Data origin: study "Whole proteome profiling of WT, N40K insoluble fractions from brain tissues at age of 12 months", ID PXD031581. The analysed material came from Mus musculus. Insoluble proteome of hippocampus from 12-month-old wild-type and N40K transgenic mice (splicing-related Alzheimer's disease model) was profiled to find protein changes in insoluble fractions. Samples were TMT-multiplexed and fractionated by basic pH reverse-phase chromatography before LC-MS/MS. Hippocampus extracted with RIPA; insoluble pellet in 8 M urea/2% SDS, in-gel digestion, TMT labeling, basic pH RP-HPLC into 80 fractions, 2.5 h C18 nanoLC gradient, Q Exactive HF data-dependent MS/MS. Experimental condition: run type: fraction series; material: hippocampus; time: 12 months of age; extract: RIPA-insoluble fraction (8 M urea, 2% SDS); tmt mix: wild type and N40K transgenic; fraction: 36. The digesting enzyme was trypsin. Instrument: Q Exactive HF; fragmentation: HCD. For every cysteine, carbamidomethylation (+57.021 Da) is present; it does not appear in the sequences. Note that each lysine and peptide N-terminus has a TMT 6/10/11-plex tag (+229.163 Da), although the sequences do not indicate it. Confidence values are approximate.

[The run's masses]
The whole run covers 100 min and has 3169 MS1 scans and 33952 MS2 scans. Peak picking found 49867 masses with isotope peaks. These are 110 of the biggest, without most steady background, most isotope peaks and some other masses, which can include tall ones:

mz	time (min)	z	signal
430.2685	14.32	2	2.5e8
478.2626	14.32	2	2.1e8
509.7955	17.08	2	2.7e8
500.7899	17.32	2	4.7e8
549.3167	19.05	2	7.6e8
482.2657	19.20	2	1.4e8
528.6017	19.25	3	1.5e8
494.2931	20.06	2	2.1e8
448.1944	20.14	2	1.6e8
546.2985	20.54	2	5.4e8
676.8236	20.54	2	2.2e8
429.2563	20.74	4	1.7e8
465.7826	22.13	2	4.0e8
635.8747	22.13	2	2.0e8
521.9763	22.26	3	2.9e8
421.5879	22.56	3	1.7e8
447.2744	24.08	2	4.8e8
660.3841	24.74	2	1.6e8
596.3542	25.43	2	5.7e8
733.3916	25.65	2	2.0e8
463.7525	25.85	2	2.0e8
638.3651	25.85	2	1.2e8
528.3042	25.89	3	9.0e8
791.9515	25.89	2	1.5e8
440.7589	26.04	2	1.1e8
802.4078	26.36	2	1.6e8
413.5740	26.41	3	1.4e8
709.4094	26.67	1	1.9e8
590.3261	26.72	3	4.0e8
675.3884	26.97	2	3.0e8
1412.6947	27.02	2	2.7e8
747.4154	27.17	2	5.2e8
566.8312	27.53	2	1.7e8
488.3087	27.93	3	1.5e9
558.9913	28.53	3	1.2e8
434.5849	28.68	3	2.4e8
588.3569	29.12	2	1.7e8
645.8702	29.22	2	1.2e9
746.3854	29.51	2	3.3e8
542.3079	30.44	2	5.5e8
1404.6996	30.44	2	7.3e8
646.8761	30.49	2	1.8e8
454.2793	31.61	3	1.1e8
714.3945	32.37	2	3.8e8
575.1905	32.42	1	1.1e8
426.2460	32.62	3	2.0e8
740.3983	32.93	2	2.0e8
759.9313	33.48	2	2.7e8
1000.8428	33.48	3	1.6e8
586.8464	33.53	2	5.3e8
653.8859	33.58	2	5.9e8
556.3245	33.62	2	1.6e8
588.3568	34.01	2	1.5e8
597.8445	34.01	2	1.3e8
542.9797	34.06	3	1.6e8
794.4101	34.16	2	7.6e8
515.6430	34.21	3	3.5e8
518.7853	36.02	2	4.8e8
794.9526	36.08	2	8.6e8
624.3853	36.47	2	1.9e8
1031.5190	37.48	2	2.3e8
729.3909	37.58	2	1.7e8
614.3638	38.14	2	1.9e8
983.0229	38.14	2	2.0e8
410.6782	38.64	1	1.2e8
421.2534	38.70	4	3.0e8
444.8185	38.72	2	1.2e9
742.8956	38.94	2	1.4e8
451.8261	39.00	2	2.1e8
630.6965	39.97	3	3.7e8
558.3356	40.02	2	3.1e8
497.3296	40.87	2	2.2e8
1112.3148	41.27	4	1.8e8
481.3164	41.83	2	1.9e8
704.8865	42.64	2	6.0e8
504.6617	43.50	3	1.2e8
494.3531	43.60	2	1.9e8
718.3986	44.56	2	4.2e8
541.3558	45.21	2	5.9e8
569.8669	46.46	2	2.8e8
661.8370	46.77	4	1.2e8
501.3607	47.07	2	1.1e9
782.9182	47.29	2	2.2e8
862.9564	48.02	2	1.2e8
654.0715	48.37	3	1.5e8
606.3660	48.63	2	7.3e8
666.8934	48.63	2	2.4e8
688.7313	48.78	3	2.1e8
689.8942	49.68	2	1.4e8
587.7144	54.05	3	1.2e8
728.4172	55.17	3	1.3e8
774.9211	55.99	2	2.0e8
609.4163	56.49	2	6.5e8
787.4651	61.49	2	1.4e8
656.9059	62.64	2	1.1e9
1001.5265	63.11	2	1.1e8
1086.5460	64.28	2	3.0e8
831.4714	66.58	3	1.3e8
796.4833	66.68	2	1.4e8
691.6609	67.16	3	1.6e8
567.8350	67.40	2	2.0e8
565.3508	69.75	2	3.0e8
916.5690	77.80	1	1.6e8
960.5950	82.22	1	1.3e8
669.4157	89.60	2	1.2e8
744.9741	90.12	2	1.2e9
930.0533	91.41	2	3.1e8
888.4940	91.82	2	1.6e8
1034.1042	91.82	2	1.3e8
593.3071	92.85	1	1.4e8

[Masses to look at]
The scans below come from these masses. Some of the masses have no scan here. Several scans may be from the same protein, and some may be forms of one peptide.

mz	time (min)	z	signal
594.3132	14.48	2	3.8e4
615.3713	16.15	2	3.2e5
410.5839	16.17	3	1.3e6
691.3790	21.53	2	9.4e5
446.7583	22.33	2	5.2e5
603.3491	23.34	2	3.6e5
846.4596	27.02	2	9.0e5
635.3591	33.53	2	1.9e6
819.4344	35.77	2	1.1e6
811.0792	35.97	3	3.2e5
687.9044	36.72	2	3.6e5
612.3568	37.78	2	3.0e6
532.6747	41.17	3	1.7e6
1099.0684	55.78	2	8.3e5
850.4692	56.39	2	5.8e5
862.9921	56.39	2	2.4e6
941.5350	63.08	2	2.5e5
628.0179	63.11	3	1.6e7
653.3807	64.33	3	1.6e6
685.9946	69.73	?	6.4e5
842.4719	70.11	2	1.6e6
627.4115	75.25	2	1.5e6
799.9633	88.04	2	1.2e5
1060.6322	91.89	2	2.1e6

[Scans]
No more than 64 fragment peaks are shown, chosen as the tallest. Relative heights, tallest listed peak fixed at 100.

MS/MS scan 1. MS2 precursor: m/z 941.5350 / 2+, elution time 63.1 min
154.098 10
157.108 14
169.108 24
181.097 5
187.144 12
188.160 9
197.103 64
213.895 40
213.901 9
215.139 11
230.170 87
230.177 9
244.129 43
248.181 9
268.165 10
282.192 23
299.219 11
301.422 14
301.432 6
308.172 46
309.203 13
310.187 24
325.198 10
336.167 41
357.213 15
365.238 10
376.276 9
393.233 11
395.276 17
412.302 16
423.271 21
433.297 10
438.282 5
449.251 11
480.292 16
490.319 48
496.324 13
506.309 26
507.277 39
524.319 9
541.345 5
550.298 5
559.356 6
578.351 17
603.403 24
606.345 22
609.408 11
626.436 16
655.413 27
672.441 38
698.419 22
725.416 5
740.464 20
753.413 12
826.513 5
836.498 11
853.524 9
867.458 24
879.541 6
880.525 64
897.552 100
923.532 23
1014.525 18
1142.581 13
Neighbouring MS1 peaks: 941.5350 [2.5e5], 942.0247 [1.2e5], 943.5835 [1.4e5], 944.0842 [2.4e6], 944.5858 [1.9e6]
ID: YNVFNFQHIGGK
P(correct): 0.90
Fragment annotation:
376.28  y(1)
433.30  y(2)
490.32  y(3)
603.40  y(4)
740.46  y(5)
393.23  b(1)
507.28  b(2)
606.35  b(3)
753.41  b(4)
867.46  b(5)
1014.53  b(6)
1142.58  b(7)
365.24  a(1)
578.35  a(3)
725.42  a(4)
308.17  internal-HIG
230.17  cleaved tag

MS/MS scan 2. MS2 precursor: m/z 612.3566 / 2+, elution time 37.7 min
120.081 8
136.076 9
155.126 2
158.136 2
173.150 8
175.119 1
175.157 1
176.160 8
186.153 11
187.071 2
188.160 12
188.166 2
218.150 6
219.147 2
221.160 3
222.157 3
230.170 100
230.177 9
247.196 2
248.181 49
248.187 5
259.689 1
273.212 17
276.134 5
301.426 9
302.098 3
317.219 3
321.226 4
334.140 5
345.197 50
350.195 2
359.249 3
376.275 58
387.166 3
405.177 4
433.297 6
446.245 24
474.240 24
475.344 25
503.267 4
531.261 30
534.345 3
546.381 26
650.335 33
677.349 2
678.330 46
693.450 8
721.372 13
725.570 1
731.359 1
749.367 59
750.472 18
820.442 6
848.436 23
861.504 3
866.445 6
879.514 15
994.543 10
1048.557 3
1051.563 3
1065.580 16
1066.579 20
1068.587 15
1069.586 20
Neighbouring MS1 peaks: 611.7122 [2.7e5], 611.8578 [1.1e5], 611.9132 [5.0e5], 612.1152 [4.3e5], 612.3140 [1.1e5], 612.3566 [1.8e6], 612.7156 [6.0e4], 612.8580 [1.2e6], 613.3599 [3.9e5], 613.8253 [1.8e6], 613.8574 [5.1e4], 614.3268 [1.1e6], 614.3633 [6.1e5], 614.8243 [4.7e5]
ID: DEGFAVK
P(correct): 0.99
Fragment annotation:
376.28  y(1)
475.34  y(2)
546.38  y(3)
693.45  y(4)
750.47  y(5)
879.51  y(6)
345.20  b(1)
474.24  b(2)
531.26  b(3)
678.33  b(4)
749.37  b(5)
848.44  b(6)
359.25  y(1)-17
861.50  y(6)-18
731.36  b(5)-18
446.25  a(2)
503.27  a(3)
650.34  a(4)
721.37  a(5)
820.44  a(6)
187.07  internal-EG
276.13  internal-GFA
334.14  internal-EGF
405.18  internal-EGFA
120.08  immonium F
230.17  cleaved tag

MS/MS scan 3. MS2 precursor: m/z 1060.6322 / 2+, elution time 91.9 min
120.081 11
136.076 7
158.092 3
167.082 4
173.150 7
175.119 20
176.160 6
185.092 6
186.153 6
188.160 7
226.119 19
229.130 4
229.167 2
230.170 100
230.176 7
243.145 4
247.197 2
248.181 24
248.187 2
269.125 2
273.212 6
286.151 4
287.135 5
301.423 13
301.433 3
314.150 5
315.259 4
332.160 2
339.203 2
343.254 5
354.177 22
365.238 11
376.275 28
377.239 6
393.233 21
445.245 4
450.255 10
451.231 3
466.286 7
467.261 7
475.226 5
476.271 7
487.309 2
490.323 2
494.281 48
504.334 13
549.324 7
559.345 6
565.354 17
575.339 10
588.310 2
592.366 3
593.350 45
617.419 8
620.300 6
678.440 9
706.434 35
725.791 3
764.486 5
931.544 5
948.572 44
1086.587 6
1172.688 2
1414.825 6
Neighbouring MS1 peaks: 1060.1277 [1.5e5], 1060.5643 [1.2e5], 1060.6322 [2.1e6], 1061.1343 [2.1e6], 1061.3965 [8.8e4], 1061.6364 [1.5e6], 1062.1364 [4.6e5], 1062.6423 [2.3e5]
ID: YTVLPQQIPSFLQK
P(correct): 0.99
Fragment annotation:
376.28  y(1)
504.33  y(2)
617.42  y(3)
764.49  y(4)
948.57  y(6)
1414.83  y(10)
393.23  b(1)
494.28  b(2)
593.35  b(3)
706.43  b(4)
931.54  b(6)
1172.69  b(8)
487.31  y(2)-17
476.27  b(2)-18
575.34  b(3)-18
365.24  a(1)
466.29  a(2)
565.35  a(3)
678.44  a(4)
167.08  internal-PS-18
185.09  internal-PS
226.12  internal-PQ
314.15  internal-PSF-18
332.16  internal-PSF
339.20  internal-LPQ
354.18  internal-PQQ
445.25  internal-IPSF
467.26  internal-LPQQ
120.08  immonium F
136.08  immonium Y
230.17  cleaved tag

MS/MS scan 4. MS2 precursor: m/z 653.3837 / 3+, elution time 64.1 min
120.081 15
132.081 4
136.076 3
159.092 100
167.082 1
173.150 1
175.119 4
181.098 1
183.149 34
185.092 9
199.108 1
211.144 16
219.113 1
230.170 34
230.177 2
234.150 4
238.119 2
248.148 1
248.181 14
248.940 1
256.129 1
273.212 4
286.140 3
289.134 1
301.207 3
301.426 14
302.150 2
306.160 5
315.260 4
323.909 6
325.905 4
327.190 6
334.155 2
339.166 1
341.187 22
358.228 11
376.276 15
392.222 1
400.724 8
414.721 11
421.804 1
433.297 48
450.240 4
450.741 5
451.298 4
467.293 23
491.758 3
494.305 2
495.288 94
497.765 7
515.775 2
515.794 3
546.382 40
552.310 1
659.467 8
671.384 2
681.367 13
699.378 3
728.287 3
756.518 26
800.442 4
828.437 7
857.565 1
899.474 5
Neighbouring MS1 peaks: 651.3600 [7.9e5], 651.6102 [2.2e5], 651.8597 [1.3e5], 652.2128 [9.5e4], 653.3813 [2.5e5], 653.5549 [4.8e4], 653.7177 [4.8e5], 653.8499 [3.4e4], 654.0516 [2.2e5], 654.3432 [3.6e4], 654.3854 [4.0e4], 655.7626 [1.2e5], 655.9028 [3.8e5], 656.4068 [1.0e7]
ID: AGHWFATTTPIIGK
P(correct): 0.99
Fragment annotation:
376.28  y(1)
433.30  y(2)
546.38  y(3)
659.47  y(4)
756.52  y(5)
857.57  y(6)
301.21  b(1)
358.23  b(2)
495.29  b(3)
248.15  b(3)^2+
681.37  b(4)
341.19  b(4)^2+
828.44  b(5)
414.72  b(5)^2+
899.47  b(6)
450.24  b(6)^2+
491.76  b(7)-18^2+
273.21  a(1)
467.29  a(3)
800.44  a(5)
181.10  internal-TP-18
183.15  internal-PI-28
199.11  internal-TP
211.14  internal-PI
219.11  internal-FA
306.16  internal-WF-28
334.16  internal-WF
120.08  immonium F
159.09  immonium W
230.17  cleaved tag

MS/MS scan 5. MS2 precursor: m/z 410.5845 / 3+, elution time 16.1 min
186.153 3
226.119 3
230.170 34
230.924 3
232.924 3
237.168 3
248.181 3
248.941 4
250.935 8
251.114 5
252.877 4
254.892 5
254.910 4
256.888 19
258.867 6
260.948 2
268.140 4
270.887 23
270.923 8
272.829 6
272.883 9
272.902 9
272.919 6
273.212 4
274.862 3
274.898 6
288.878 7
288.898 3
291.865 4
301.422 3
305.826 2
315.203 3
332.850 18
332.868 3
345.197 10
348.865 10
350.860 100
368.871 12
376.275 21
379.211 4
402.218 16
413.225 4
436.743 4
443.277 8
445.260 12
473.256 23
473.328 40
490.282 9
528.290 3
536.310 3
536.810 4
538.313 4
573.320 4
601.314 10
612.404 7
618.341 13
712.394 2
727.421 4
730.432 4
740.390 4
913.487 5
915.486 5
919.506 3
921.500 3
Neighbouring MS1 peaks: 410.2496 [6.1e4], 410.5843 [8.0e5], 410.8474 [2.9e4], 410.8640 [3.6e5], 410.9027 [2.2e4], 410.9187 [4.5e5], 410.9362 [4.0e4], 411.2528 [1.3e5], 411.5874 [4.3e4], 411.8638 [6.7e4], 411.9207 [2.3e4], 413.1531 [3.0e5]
ID: N[Deamidated]GAQRPK
P(correct): 0.99
Fragment annotation:
376.28  y(1)
473.33  y(2)
237.17  y(2)^2+
443.28  y(6)^2+
345.20  b(1)
402.22  b(2)
473.26  b(3)
601.31  b(4)
379.21  b(5)^2+
612.40  y(3)-17
740.39  b(5)-17
445.26  a(3)
573.32  a(4)
413.23  internal-GAQR
230.17  cleaved tag

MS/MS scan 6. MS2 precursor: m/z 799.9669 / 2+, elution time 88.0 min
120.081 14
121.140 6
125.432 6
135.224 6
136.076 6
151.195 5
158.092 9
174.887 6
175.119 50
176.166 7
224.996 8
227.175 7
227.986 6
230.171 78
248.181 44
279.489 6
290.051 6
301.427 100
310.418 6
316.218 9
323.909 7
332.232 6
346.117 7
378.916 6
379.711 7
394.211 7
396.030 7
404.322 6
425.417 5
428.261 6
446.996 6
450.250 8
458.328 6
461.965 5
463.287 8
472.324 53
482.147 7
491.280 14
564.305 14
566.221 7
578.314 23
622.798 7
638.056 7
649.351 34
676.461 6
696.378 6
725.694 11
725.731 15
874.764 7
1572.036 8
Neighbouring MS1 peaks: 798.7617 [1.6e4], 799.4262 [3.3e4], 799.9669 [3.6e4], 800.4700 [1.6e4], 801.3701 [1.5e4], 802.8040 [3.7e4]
ID: NFSAHLLDLLAR
P(correct): 0.75
Fragment annotation:
175.12  y(1)
472.32  y(4)
491.28  b(2)
578.31  b(3)
649.35  b(4)
450.25  b(6)^2+
564.31  b(8)^2+
158.09  y(1)-17
316.22  a(1)
463.29  a(2)
120.08  immonium F
230.17  cleaved tag

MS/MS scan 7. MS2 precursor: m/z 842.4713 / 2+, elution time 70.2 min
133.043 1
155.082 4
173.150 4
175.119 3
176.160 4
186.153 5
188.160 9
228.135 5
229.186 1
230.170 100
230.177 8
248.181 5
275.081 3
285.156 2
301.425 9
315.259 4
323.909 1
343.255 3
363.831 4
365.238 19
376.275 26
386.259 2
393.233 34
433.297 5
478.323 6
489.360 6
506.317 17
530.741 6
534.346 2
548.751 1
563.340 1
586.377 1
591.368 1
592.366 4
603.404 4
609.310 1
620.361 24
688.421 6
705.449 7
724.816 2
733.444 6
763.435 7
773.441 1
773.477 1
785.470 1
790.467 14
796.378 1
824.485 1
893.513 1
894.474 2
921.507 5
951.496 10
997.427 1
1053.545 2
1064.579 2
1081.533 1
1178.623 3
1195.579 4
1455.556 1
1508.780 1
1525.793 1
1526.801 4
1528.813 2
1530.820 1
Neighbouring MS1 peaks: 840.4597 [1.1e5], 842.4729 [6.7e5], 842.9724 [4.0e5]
ID: YLNLGMCNLK
P(correct): 0.80
Alternative assignments: YLNLGMCNIK, probability 0.15
I/L variants: identical fragment masses.
Fragment annotation (best match):
376.28  y(1)
489.36  y(2)
603.40  y(3)
763.44  y(4)
894.47  y(5)
951.50  y(6)
1064.58  y(7)
1178.62  y(8)
393.23  b(1)
506.32  b(2)
620.36  b(3)
733.44  b(4)
790.47  b(5)
921.51  b(6)
1081.53  b(7)
1195.58  b(8)
586.38  y(3)-17
773.44  b(5)-17
365.24  a(1)
478.32  a(2)
592.37  a(3)
705.45  a(4)
893.51  a(6)
1053.55  a(7)
228.14  internal-LN
275.08  internal-CN
285.16  internal-NLG
133.04  immonium C(cam)
230.17  cleaved tag

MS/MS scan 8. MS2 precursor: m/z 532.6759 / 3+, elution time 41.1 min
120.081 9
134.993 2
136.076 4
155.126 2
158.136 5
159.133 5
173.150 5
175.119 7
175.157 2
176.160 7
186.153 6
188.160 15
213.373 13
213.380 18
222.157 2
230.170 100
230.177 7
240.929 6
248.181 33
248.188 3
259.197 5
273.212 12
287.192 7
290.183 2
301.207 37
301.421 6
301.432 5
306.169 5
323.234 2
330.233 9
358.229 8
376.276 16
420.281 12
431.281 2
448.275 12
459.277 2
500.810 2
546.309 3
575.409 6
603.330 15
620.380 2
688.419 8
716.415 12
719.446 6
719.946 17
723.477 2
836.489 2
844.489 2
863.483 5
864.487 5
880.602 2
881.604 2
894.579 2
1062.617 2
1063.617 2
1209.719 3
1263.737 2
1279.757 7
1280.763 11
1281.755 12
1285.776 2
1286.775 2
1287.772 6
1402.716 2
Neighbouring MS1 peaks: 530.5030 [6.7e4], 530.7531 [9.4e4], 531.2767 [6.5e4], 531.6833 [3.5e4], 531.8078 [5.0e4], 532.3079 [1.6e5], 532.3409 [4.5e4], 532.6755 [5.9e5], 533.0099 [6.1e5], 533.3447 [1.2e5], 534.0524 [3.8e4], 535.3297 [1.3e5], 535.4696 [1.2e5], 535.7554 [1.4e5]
ID: GATSGLFKK
P(correct): 0.99
Fragment annotation:
376.28  y(1)
880.60  y(3)
287.19  b(1)
358.23  b(2)
459.28  b(3)
546.31  b(4)
603.33  b(5)
716.42  b(6)
863.48  b(7)
259.20  a(1)
330.23  a(2)
431.28  a(3)
688.42  a(6)
120.08  immonium F
230.17  cleaved tag
864.49  b(7) M+1
881.60  y(3) M+1

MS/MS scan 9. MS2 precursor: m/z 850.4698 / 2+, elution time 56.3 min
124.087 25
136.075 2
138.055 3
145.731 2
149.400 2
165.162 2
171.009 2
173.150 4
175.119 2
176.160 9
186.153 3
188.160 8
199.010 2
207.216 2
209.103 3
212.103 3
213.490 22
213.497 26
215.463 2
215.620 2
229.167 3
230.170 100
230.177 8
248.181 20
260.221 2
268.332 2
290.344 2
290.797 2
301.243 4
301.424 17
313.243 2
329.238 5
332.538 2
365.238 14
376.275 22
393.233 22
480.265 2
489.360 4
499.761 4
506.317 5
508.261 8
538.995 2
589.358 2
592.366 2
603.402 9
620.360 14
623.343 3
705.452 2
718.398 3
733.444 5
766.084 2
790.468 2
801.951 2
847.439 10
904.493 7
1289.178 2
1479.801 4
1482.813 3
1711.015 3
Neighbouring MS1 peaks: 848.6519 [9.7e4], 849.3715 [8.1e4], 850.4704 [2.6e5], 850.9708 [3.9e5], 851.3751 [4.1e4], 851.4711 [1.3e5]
ID: YLNLGM[Oxidation]CNLK
P(correct): 0.80
Alternative assignments: YLNLGM[Oxidation]CNIK, probability 0.15
I/L variants: identical fragment masses.
Fragment annotation (best match):
376.28  y(1)
489.36  y(2)
603.40  y(3)
393.23  b(1)
506.32  b(2)
620.36  b(3)
733.44  b(4)
790.47  b(5)
365.24  a(1)
592.37  a(3)
705.45  a(4)
136.08  immonium Y
230.17  cleaved tag

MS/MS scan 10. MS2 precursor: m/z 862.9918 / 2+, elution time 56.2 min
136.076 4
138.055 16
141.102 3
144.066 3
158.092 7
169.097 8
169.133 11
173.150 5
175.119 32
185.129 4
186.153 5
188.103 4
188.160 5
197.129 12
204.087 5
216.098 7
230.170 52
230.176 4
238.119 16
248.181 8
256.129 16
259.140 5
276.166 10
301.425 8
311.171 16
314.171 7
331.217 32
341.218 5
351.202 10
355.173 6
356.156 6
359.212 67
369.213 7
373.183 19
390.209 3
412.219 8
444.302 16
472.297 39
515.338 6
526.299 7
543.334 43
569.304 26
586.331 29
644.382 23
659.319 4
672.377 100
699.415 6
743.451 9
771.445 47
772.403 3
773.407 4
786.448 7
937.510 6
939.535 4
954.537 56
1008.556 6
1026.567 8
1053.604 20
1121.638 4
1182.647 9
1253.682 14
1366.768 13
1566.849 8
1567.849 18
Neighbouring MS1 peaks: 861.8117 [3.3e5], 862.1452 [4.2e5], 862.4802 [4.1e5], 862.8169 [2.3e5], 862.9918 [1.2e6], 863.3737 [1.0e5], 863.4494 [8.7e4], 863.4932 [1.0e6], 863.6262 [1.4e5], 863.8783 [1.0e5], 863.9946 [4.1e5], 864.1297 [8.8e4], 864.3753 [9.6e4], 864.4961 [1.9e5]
ID: ELAEVPASIPVNTR
P(correct): 0.99
Fragment annotation:
175.12  y(1)
276.17  y(2)
390.21  y(3)
586.33  y(5)
699.42  y(6)
786.45  y(7)
954.54  y(9)
1053.60  y(10)
1182.65  y(11)
1253.68  y(12)
1366.77  y(13)
359.21  b(1)
472.30  b(2)
543.33  b(3)
672.38  b(4)
771.45  b(5)
939.54  b(7)
1026.57  b(8)
158.09  y(1)-17
259.14  y(2)-17
373.18  y(3)-17
569.30  y(5)-17
937.51  y(9)-17
1008.56  b(8)-18
1121.64  b(9)-18
331.22  a(1)
444.30  a(2)
515.34  a(3)
644.38  a(4)
743.45  a(5)
141.10  internal-PA-28
169.10  internal-PA
169.13  internal-VP-28
185.13  internal-LA
188.10  internal-NT-28
197.13  internal-VP
216.10  internal-NT
238.12  internal-PAS-18
256.13  internal-PAS
311.17  internal-PVN
314.17  internal-LAE
369.21  internal-PASI
412.22  internal-PVNT
230.17  cleaved tag

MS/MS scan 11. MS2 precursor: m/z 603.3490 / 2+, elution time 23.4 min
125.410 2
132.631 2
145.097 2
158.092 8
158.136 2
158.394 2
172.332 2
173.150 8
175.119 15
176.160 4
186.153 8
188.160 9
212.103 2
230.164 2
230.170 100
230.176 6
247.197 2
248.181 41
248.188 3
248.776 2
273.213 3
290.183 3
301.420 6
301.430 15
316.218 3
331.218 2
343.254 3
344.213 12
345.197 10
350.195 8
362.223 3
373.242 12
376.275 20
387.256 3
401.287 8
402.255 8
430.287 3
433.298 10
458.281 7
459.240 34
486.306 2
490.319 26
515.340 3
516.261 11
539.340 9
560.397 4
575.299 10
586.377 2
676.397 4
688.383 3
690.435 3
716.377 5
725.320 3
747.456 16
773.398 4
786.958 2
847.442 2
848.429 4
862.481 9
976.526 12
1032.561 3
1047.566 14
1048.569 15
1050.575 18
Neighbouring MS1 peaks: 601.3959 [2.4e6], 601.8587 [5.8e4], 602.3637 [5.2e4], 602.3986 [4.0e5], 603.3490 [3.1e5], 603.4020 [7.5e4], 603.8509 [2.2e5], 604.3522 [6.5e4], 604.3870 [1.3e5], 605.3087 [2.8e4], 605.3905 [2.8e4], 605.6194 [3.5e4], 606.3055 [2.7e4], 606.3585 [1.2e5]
ID: NDGSIGGK
P(correct): 0.99
Fragment annotation:
376.28  y(1)
433.30  y(2)
490.32  y(3)
690.44  y(5)
747.46  y(6)
862.48  y(7)
344.21  b(1)
459.24  b(2)
516.26  b(3)
716.38  b(5)
773.40  b(6)
586.38  y(4)-17
316.22  a(1)
688.38  a(5)
230.17  cleaved tag

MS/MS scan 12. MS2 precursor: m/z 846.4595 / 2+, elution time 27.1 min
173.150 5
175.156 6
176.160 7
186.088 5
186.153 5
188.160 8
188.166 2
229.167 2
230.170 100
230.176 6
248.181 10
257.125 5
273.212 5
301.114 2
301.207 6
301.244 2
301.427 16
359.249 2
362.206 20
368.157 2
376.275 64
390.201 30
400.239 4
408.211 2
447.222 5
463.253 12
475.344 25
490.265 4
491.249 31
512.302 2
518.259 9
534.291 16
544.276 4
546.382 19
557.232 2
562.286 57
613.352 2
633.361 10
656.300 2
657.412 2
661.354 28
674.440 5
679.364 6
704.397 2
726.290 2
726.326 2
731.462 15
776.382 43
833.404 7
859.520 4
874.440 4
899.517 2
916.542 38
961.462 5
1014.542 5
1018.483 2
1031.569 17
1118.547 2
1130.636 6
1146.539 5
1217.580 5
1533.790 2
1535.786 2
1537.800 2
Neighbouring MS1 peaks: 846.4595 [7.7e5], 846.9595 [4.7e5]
ID: CTAVN[Deamidated]GQGQAVK
P(correct): 0.99
Fragment annotation:
376.28  y(1)
475.34  y(2)
546.38  y(3)
674.44  y(4)
731.46  y(5)
859.52  y(6)
916.54  y(7)
1031.57  y(8)
1130.64  y(9)
390.20  b(1)
491.25  b(2)
562.29  b(3)
661.35  b(4)
776.38  b(5)
833.40  b(6)
961.46  b(7)
1018.48  b(8)
1146.54  b(9)
1217.58  b(10)
359.25  y(1)-17
657.41  y(4)-17
899.52  y(7)-17
1014.54  y(8)-17
544.28  b(3)-18
362.21  a(1)
463.25  a(2)
534.29  a(3)
633.36  a(4)
1118.55  a(9)
186.09  internal-GQ
257.13  internal-GQA
301.11  internal-N[Deamidated]GQ
230.17  cleaved tag

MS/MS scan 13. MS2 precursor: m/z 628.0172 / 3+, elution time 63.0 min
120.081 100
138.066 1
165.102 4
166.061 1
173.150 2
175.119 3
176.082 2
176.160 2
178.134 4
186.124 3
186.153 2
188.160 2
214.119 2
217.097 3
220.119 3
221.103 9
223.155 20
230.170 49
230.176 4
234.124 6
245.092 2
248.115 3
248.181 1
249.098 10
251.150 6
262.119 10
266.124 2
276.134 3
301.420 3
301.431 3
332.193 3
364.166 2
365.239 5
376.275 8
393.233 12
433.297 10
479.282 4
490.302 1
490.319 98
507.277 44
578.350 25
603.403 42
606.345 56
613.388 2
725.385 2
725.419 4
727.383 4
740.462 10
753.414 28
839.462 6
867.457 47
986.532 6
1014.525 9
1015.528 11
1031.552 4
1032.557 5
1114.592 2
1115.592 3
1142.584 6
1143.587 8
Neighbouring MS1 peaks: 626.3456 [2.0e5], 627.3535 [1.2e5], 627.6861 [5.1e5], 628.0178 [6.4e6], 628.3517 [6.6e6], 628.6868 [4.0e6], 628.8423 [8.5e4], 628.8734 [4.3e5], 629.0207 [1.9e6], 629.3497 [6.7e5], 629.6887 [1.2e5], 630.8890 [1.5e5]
The same neutral mass as scan 1, in a different charge state and at about the same time. Recurring here: scan 1's b(5), b(6), b(7), y(1), y(2), y(3), y(4) and y(5).
ID: YNVFNFQHIGGK
P(correct): 0.99
Fragment annotation:
376.28  y(1)
433.30  y(2)
490.32  y(3)
603.40  y(4)
740.46  y(5)
393.23  b(1)
507.28  b(2)
606.35  b(3)
753.41  b(4)
867.46  b(5)
1014.53  b(6)
1142.58  b(7)
725.39  b(10)^2+
365.24  a(1)
479.28  a(2)
578.35  a(3)
725.42  a(4)
839.46  a(5)
986.53  a(6)
1114.59  a(7)
186.12  internal-NV-28
214.12  internal-NV
223.16  internal-HI-28
234.12  internal-FN-28
251.15  internal-HI
262.12  internal-FN
266.12  internal-QH
276.13  internal-FQ
120.08  immonium F
230.17  cleaved tag
1015.53  b(6) M+1
1115.59  a(7) M+1
1143.59  b(7) M+1

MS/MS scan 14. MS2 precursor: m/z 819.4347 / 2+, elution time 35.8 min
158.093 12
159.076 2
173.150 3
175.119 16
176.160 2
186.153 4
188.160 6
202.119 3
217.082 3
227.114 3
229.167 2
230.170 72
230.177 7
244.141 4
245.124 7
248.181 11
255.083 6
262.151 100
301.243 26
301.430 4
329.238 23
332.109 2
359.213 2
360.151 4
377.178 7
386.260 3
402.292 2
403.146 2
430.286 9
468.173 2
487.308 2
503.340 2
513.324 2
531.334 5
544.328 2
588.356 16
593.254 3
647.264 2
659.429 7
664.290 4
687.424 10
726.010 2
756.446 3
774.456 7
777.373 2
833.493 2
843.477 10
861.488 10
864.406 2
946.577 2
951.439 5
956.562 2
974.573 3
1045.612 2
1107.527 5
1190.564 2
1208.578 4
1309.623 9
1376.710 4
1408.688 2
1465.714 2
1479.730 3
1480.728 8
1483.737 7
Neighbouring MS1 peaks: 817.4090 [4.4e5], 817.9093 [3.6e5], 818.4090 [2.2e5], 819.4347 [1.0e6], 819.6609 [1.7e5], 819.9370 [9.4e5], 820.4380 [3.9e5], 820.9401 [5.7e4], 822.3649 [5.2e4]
ID: VTTGVSSIASEDSR
P(correct): 0.99
Fragment annotation:
175.12  y(1)
262.15  y(2)
377.18  y(3)
593.25  y(5)
664.29  y(6)
777.37  y(7)
864.41  y(8)
951.44  y(9)
1107.53  y(11)
1208.58  y(12)
1309.62  y(13)
329.24  b(1)
430.29  b(2)
531.33  b(3)
588.36  b(4)
687.42  b(5)
774.46  b(6)
861.49  b(7)
974.57  b(8)
1045.61  b(9)
1376.71  b(12)
158.09  y(1)-17
244.14  y(2)-18
245.12  y(2)-17
360.15  y(3)-17
647.26  y(6)-17
1190.56  y(12)-18
513.32  b(3)-18
756.45  b(6)-18
843.48  b(7)-18
956.56  b(8)-18
301.24  a(1)
402.29  a(2)
503.34  a(3)
659.43  a(5)
833.49  a(7)
946.58  a(8)
159.08  internal-TG
217.08  internal-SE
332.11  internal-SED
403.15  internal-ASED
230.17  cleaved tag

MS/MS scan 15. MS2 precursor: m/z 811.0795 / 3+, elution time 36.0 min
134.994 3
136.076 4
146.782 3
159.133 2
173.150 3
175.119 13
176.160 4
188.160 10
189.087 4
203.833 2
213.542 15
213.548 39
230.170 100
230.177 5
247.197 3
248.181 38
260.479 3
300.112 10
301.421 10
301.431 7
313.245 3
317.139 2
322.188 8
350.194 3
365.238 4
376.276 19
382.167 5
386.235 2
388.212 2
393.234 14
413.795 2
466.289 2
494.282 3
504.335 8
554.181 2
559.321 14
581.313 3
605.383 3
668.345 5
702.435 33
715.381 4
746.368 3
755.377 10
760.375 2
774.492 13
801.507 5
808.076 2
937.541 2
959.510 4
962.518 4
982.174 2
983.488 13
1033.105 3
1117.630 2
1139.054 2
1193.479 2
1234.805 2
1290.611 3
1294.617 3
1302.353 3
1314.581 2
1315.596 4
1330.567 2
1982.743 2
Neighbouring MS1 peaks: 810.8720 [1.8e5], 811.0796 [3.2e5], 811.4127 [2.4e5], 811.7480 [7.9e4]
ID: YTSSSLDSEDCRVPTQK
P(correct): 0.99
Fragment annotation:
376.28  y(1)
504.34  y(2)
605.38  y(3)
702.44  y(4)
801.51  y(5)
1117.63  y(7)
559.32  y(7)^2+
393.23  b(1)
494.28  b(2)
581.31  b(3)
668.35  b(4)
755.38  b(5)
983.49  b(7)
1314.58  b(10)
365.24  a(1)
466.29  a(2)
136.08  immonium Y
230.17  cleaved tag

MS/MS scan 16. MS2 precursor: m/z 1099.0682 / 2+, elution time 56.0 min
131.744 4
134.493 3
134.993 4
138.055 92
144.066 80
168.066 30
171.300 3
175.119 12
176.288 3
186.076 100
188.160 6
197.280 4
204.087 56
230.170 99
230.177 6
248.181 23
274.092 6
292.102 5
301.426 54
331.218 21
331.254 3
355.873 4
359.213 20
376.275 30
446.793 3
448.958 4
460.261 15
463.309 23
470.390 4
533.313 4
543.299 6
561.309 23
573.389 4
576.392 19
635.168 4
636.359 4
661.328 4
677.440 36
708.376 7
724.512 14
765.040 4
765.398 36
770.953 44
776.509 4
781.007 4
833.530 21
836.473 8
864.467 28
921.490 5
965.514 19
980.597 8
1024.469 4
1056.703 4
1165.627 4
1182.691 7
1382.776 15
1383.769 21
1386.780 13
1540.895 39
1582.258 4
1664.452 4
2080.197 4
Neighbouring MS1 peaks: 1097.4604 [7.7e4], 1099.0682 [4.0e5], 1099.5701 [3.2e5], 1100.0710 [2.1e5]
ID: ETTFGVTLSK with O-linked sugar of composition HexNAc1Hex1NeuAc1 (+656.228 Da); the site is not settled
P(correct): 0.90
Fragment annotation:
376.28  y(1)
463.31  y(2)
576.39  y(3)
677.44  y(4)
776.51  y(5)
833.53  y(6)
980.60  y(7)
1182.69  y(9)
359.21  b(1)
460.26  b(2)
561.31  b(3)
708.38  b(4)
765.40  b(5)
864.47  b(6)
965.51  b(7)
1165.63  b(9)
543.30  b(3)-18
331.22  a(1)
533.31  a(3)
836.47  a(6)
138.06  ox HexNAc fragment
144.07  ox HexNAc fragment
168.07  ox HexNAc-2H2O
186.08  ox HexNAc-H2O
204.09  ox HexNAc
274.09  ox NeuAc-H2O
292.10  ox NeuAc
770.95  Y0^2+
1540.90  Y0
230.17  cleaved tag

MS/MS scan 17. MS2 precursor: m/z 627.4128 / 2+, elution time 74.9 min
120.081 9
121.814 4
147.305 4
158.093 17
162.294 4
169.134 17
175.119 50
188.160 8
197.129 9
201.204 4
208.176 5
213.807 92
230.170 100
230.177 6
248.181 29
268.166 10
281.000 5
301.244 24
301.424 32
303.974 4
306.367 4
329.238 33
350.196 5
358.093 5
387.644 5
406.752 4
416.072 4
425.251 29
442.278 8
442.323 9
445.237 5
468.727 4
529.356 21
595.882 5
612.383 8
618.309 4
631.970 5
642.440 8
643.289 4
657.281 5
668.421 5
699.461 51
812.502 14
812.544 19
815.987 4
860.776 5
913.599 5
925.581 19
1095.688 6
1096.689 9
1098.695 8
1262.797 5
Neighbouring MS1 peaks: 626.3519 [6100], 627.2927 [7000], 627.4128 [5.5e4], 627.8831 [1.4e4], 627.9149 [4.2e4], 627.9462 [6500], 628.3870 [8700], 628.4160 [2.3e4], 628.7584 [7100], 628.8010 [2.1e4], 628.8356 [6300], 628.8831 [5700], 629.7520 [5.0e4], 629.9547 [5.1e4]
ID: VLSIGLPVAR
P(correct): 0.99
Fragment annotation:
175.12  y(1)
442.28  y(4)
612.38  y(6)
812.50  y(8)
406.75  y(8)^2+
925.58  y(9)
329.24  b(1)
442.32  b(2)
529.36  b(3)
642.44  b(4)
699.46  b(5)
812.54  b(6)
158.09  y(1)-17
425.25  y(4)-17
301.24  a(1)
169.13  internal-PV-28
197.13  internal-PV
268.17  internal-GLP
230.17  cleaved tag

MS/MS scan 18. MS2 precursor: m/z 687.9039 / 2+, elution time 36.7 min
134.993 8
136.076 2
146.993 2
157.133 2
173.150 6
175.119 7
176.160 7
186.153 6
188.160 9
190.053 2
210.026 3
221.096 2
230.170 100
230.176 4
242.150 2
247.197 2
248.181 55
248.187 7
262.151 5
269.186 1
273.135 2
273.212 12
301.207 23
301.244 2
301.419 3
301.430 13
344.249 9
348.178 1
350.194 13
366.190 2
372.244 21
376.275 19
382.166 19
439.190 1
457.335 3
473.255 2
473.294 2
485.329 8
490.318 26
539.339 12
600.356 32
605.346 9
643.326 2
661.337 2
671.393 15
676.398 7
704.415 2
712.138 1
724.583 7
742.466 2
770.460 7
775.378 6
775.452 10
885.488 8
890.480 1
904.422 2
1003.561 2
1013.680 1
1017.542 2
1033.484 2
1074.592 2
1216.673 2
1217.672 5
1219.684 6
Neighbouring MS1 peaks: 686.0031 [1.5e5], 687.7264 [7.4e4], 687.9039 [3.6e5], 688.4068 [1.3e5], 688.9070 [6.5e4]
ID: AAIDAVDNK
P(correct): 0.99
Fragment annotation:
376.28  y(1)
490.32  y(2)
605.35  y(3)
704.42  y(4)
775.45  y(5)
890.48  y(6)
1003.56  y(7)
1074.59  y(8)
301.21  b(1)
372.24  b(2)
485.33  b(3)
600.36  b(4)
671.39  b(5)
770.46  b(6)
885.49  b(7)
473.29  y(2)-17
273.21  a(1)
344.25  a(2)
457.34  a(3)
742.47  a(6)
230.17  cleaved tag

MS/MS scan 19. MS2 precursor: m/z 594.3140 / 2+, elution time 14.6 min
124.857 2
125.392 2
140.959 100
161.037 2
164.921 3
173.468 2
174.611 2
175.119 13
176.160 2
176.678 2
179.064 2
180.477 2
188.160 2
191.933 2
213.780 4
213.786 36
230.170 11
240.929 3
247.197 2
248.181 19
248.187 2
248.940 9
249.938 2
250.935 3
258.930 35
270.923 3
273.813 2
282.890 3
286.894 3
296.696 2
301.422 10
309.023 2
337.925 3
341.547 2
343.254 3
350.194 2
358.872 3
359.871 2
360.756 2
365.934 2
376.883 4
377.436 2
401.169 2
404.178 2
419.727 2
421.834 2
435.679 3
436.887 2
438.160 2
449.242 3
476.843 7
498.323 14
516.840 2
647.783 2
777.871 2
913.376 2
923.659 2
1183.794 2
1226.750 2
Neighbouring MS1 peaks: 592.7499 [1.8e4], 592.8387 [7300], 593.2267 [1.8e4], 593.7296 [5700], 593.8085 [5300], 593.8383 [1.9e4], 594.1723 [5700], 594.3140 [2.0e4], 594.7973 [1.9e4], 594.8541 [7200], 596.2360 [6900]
ID: unknown

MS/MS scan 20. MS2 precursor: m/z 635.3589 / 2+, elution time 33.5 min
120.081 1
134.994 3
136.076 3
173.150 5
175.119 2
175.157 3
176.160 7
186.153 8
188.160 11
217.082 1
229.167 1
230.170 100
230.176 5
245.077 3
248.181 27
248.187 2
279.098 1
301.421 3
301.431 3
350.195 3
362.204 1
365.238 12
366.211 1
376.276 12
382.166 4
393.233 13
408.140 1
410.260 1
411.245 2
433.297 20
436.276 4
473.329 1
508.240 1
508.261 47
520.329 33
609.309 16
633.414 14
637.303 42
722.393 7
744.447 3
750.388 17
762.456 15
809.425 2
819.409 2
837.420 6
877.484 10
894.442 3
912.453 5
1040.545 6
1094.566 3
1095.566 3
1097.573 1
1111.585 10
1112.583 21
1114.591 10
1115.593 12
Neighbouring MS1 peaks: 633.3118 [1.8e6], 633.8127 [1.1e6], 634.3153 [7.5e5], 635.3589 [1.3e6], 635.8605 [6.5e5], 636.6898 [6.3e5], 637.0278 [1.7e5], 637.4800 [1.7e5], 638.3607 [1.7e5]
ID: YDEISGK
P(correct): 0.99
Fragment annotation:
376.28  y(1)
433.30  y(2)
520.33  y(3)
633.41  y(4)
762.46  y(5)
877.48  y(6)
393.23  b(1)
508.26  b(2)
637.30  b(3)
750.39  b(4)
837.42  b(5)
894.44  b(6)
744.45  y(5)-18
819.41  b(5)-18
365.24  a(1)
609.31  a(3)
722.39  a(4)
809.43  a(5)
217.08  internal-DE-28
245.08  internal-DE
136.08  immonium Y
230.17  cleaved tag

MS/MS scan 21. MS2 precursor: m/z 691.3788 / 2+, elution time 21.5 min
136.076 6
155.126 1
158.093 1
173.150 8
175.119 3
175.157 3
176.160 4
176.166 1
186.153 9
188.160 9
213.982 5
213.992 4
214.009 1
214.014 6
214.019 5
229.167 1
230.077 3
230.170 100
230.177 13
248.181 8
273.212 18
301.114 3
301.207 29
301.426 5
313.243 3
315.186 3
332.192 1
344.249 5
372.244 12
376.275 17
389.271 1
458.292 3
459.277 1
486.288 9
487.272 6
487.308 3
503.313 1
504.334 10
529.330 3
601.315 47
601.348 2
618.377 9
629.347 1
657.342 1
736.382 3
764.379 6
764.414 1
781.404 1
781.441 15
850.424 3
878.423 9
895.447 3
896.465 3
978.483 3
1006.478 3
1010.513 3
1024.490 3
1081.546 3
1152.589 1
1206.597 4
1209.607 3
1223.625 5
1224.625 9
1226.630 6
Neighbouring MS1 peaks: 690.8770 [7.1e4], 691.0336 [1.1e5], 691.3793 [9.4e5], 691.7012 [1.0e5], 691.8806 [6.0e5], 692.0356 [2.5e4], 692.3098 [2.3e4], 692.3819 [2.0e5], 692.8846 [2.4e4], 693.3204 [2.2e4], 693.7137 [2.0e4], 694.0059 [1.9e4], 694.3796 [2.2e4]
ID: AANDYNQK
P(correct): 0.99
Fragment annotation:
376.28  y(1)
504.33  y(2)
618.38  y(3)
781.44  y(4)
896.47  y(5)
1010.51  y(6)
1081.55  y(7)
301.21  b(1)
372.24  b(2)
486.29  b(3)
601.32  b(4)
764.38  b(5)
878.42  b(6)
1006.48  b(7)
487.31  y(2)-17
601.35  y(3)-17
764.41  y(4)-17
273.21  a(1)
344.25  a(2)
458.29  a(3)
736.38  a(5)
850.42  a(6)
978.48  a(7)
230.08  internal-ND
301.11  internal-AND
136.08  immonium Y
230.17  cleaved tag

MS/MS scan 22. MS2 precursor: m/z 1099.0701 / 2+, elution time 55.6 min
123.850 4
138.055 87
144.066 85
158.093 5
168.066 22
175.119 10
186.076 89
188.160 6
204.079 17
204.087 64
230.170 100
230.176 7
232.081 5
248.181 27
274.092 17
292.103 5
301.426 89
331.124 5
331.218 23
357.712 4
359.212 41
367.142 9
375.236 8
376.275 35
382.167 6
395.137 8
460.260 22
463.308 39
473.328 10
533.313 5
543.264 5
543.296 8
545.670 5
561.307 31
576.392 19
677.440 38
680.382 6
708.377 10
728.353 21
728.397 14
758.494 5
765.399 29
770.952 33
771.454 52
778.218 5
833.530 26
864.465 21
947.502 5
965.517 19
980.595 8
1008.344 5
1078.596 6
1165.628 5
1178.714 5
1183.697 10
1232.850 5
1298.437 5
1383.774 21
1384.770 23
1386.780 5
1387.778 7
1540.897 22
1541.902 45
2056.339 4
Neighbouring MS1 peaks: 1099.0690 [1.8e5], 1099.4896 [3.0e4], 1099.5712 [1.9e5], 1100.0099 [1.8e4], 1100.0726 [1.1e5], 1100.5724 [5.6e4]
ID: ETTFGVTLSK with O-linked sugar of composition HexNAc1Hex1NeuAc1 (+656.228 Da); the site is not settled
P(correct): 0.90
Fragment annotation:
376.28  y(1)
463.31  y(2)
576.39  y(3)
677.44  y(4)
833.53  y(6)
980.60  y(7)
359.21  b(1)
460.26  b(2)
561.31  b(3)
708.38  b(4)
765.40  b(5)
864.47  b(6)
965.52  b(7)
1078.60  b(8)
1165.63  b(9)
758.49  y(5)-18
543.30  b(3)-18
947.50  b(7)-18
331.22  a(1)
533.31  a(3)
680.38  a(4)
138.06  ox HexNAc fragment
144.07  ox HexNAc fragment
168.07  ox HexNAc-2H2O
186.08  ox HexNAc-H2O
204.09  ox HexNAc
274.09  ox NeuAc-H2O
292.10  ox NeuAc
770.95  Y0^2+
1540.90  Y0
230.17  cleaved tag
771.45  Y0^2+ M+1

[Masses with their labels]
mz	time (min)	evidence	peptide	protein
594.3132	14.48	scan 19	unassigned	-
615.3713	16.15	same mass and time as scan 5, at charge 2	N[Deamidated]GAQRPK	Grm3
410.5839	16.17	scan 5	N[Deamidated]GAQRPK	Grm3
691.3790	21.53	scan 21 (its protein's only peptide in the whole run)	AANDYNQK	Dcaf13 (rests on one peptide)
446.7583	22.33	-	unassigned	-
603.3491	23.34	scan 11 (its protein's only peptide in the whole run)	NDGSIGGK	Kif13b (rests on one peptide)
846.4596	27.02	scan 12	CTAVN[Deamidated]GQGQAVK	Icam5
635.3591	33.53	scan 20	YDEISGK	Tenm2
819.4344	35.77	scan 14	VTTGVSSIASEDSR	Tenm2
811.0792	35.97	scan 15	YTSSSLDSEDCRVPTQK	Tenm2
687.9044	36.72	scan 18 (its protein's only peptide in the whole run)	AAIDAVDNK	Ankib1 (rests on one peptide)
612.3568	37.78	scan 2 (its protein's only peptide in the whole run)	DEGFAVK	Gfod1 (rests on one peptide)
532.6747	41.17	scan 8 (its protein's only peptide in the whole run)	GATSGLFKK	Znf22 (rests on one peptide)
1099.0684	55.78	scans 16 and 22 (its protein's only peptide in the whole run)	ETTFGVTLSK with O-linked sugar of composition HexNAc1Hex1NeuAc1 (+656.228 Da); the site is not settled	Omg (rests on one peptide)
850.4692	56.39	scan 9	YLNLGM[Oxidation]CNLK (I or L uncertain)	Lrrc4b (or a close relative)
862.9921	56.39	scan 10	ELAEVPASIPVNTR	Lrrc4b
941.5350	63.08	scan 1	YNVFNFQHIGGK	Grm3
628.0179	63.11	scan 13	YNVFNFQHIGGK	Grm3
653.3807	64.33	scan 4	AGHWFATTTPIIGK	Tenm2
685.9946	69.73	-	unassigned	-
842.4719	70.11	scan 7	YLNLGMCNLK (I or L uncertain)	Lrrc4b (or a close relative)
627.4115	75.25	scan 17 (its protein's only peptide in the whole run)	VLSIGLPVAR	Mon2 (rests on one peptide)
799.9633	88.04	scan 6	NFSAHLLDLLAR (uncertain)	Tubgcp2, if the peptide is right
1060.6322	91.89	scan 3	YTVLPQQIPSFLQK	Tubgcp2

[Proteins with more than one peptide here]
- Scans 1, 5 and 13: 2 peptides of Metabotropic glutamate receptor 3 (Grm3, Q9QYS2). These scans cover residues 466-477 and 675-681 of its 879 residues.
- Scans 4, 14, 15 and 20: 4 peptides of Teneurin-2 (Tenm2, Q9WTS5). These scans cover residues 22-38, 2109-2115, 2547-2560 and 2571-2584 of its 2764 residues.
- Scans 7, 9 and 10: 2 peptides of Leucine-rich repeat-containing protein 4B (Lrrc4b, P0C192). These scans cover residues 78-91 and 213-222 of its 709 residues. 1 of the peptides could also come from a close relative.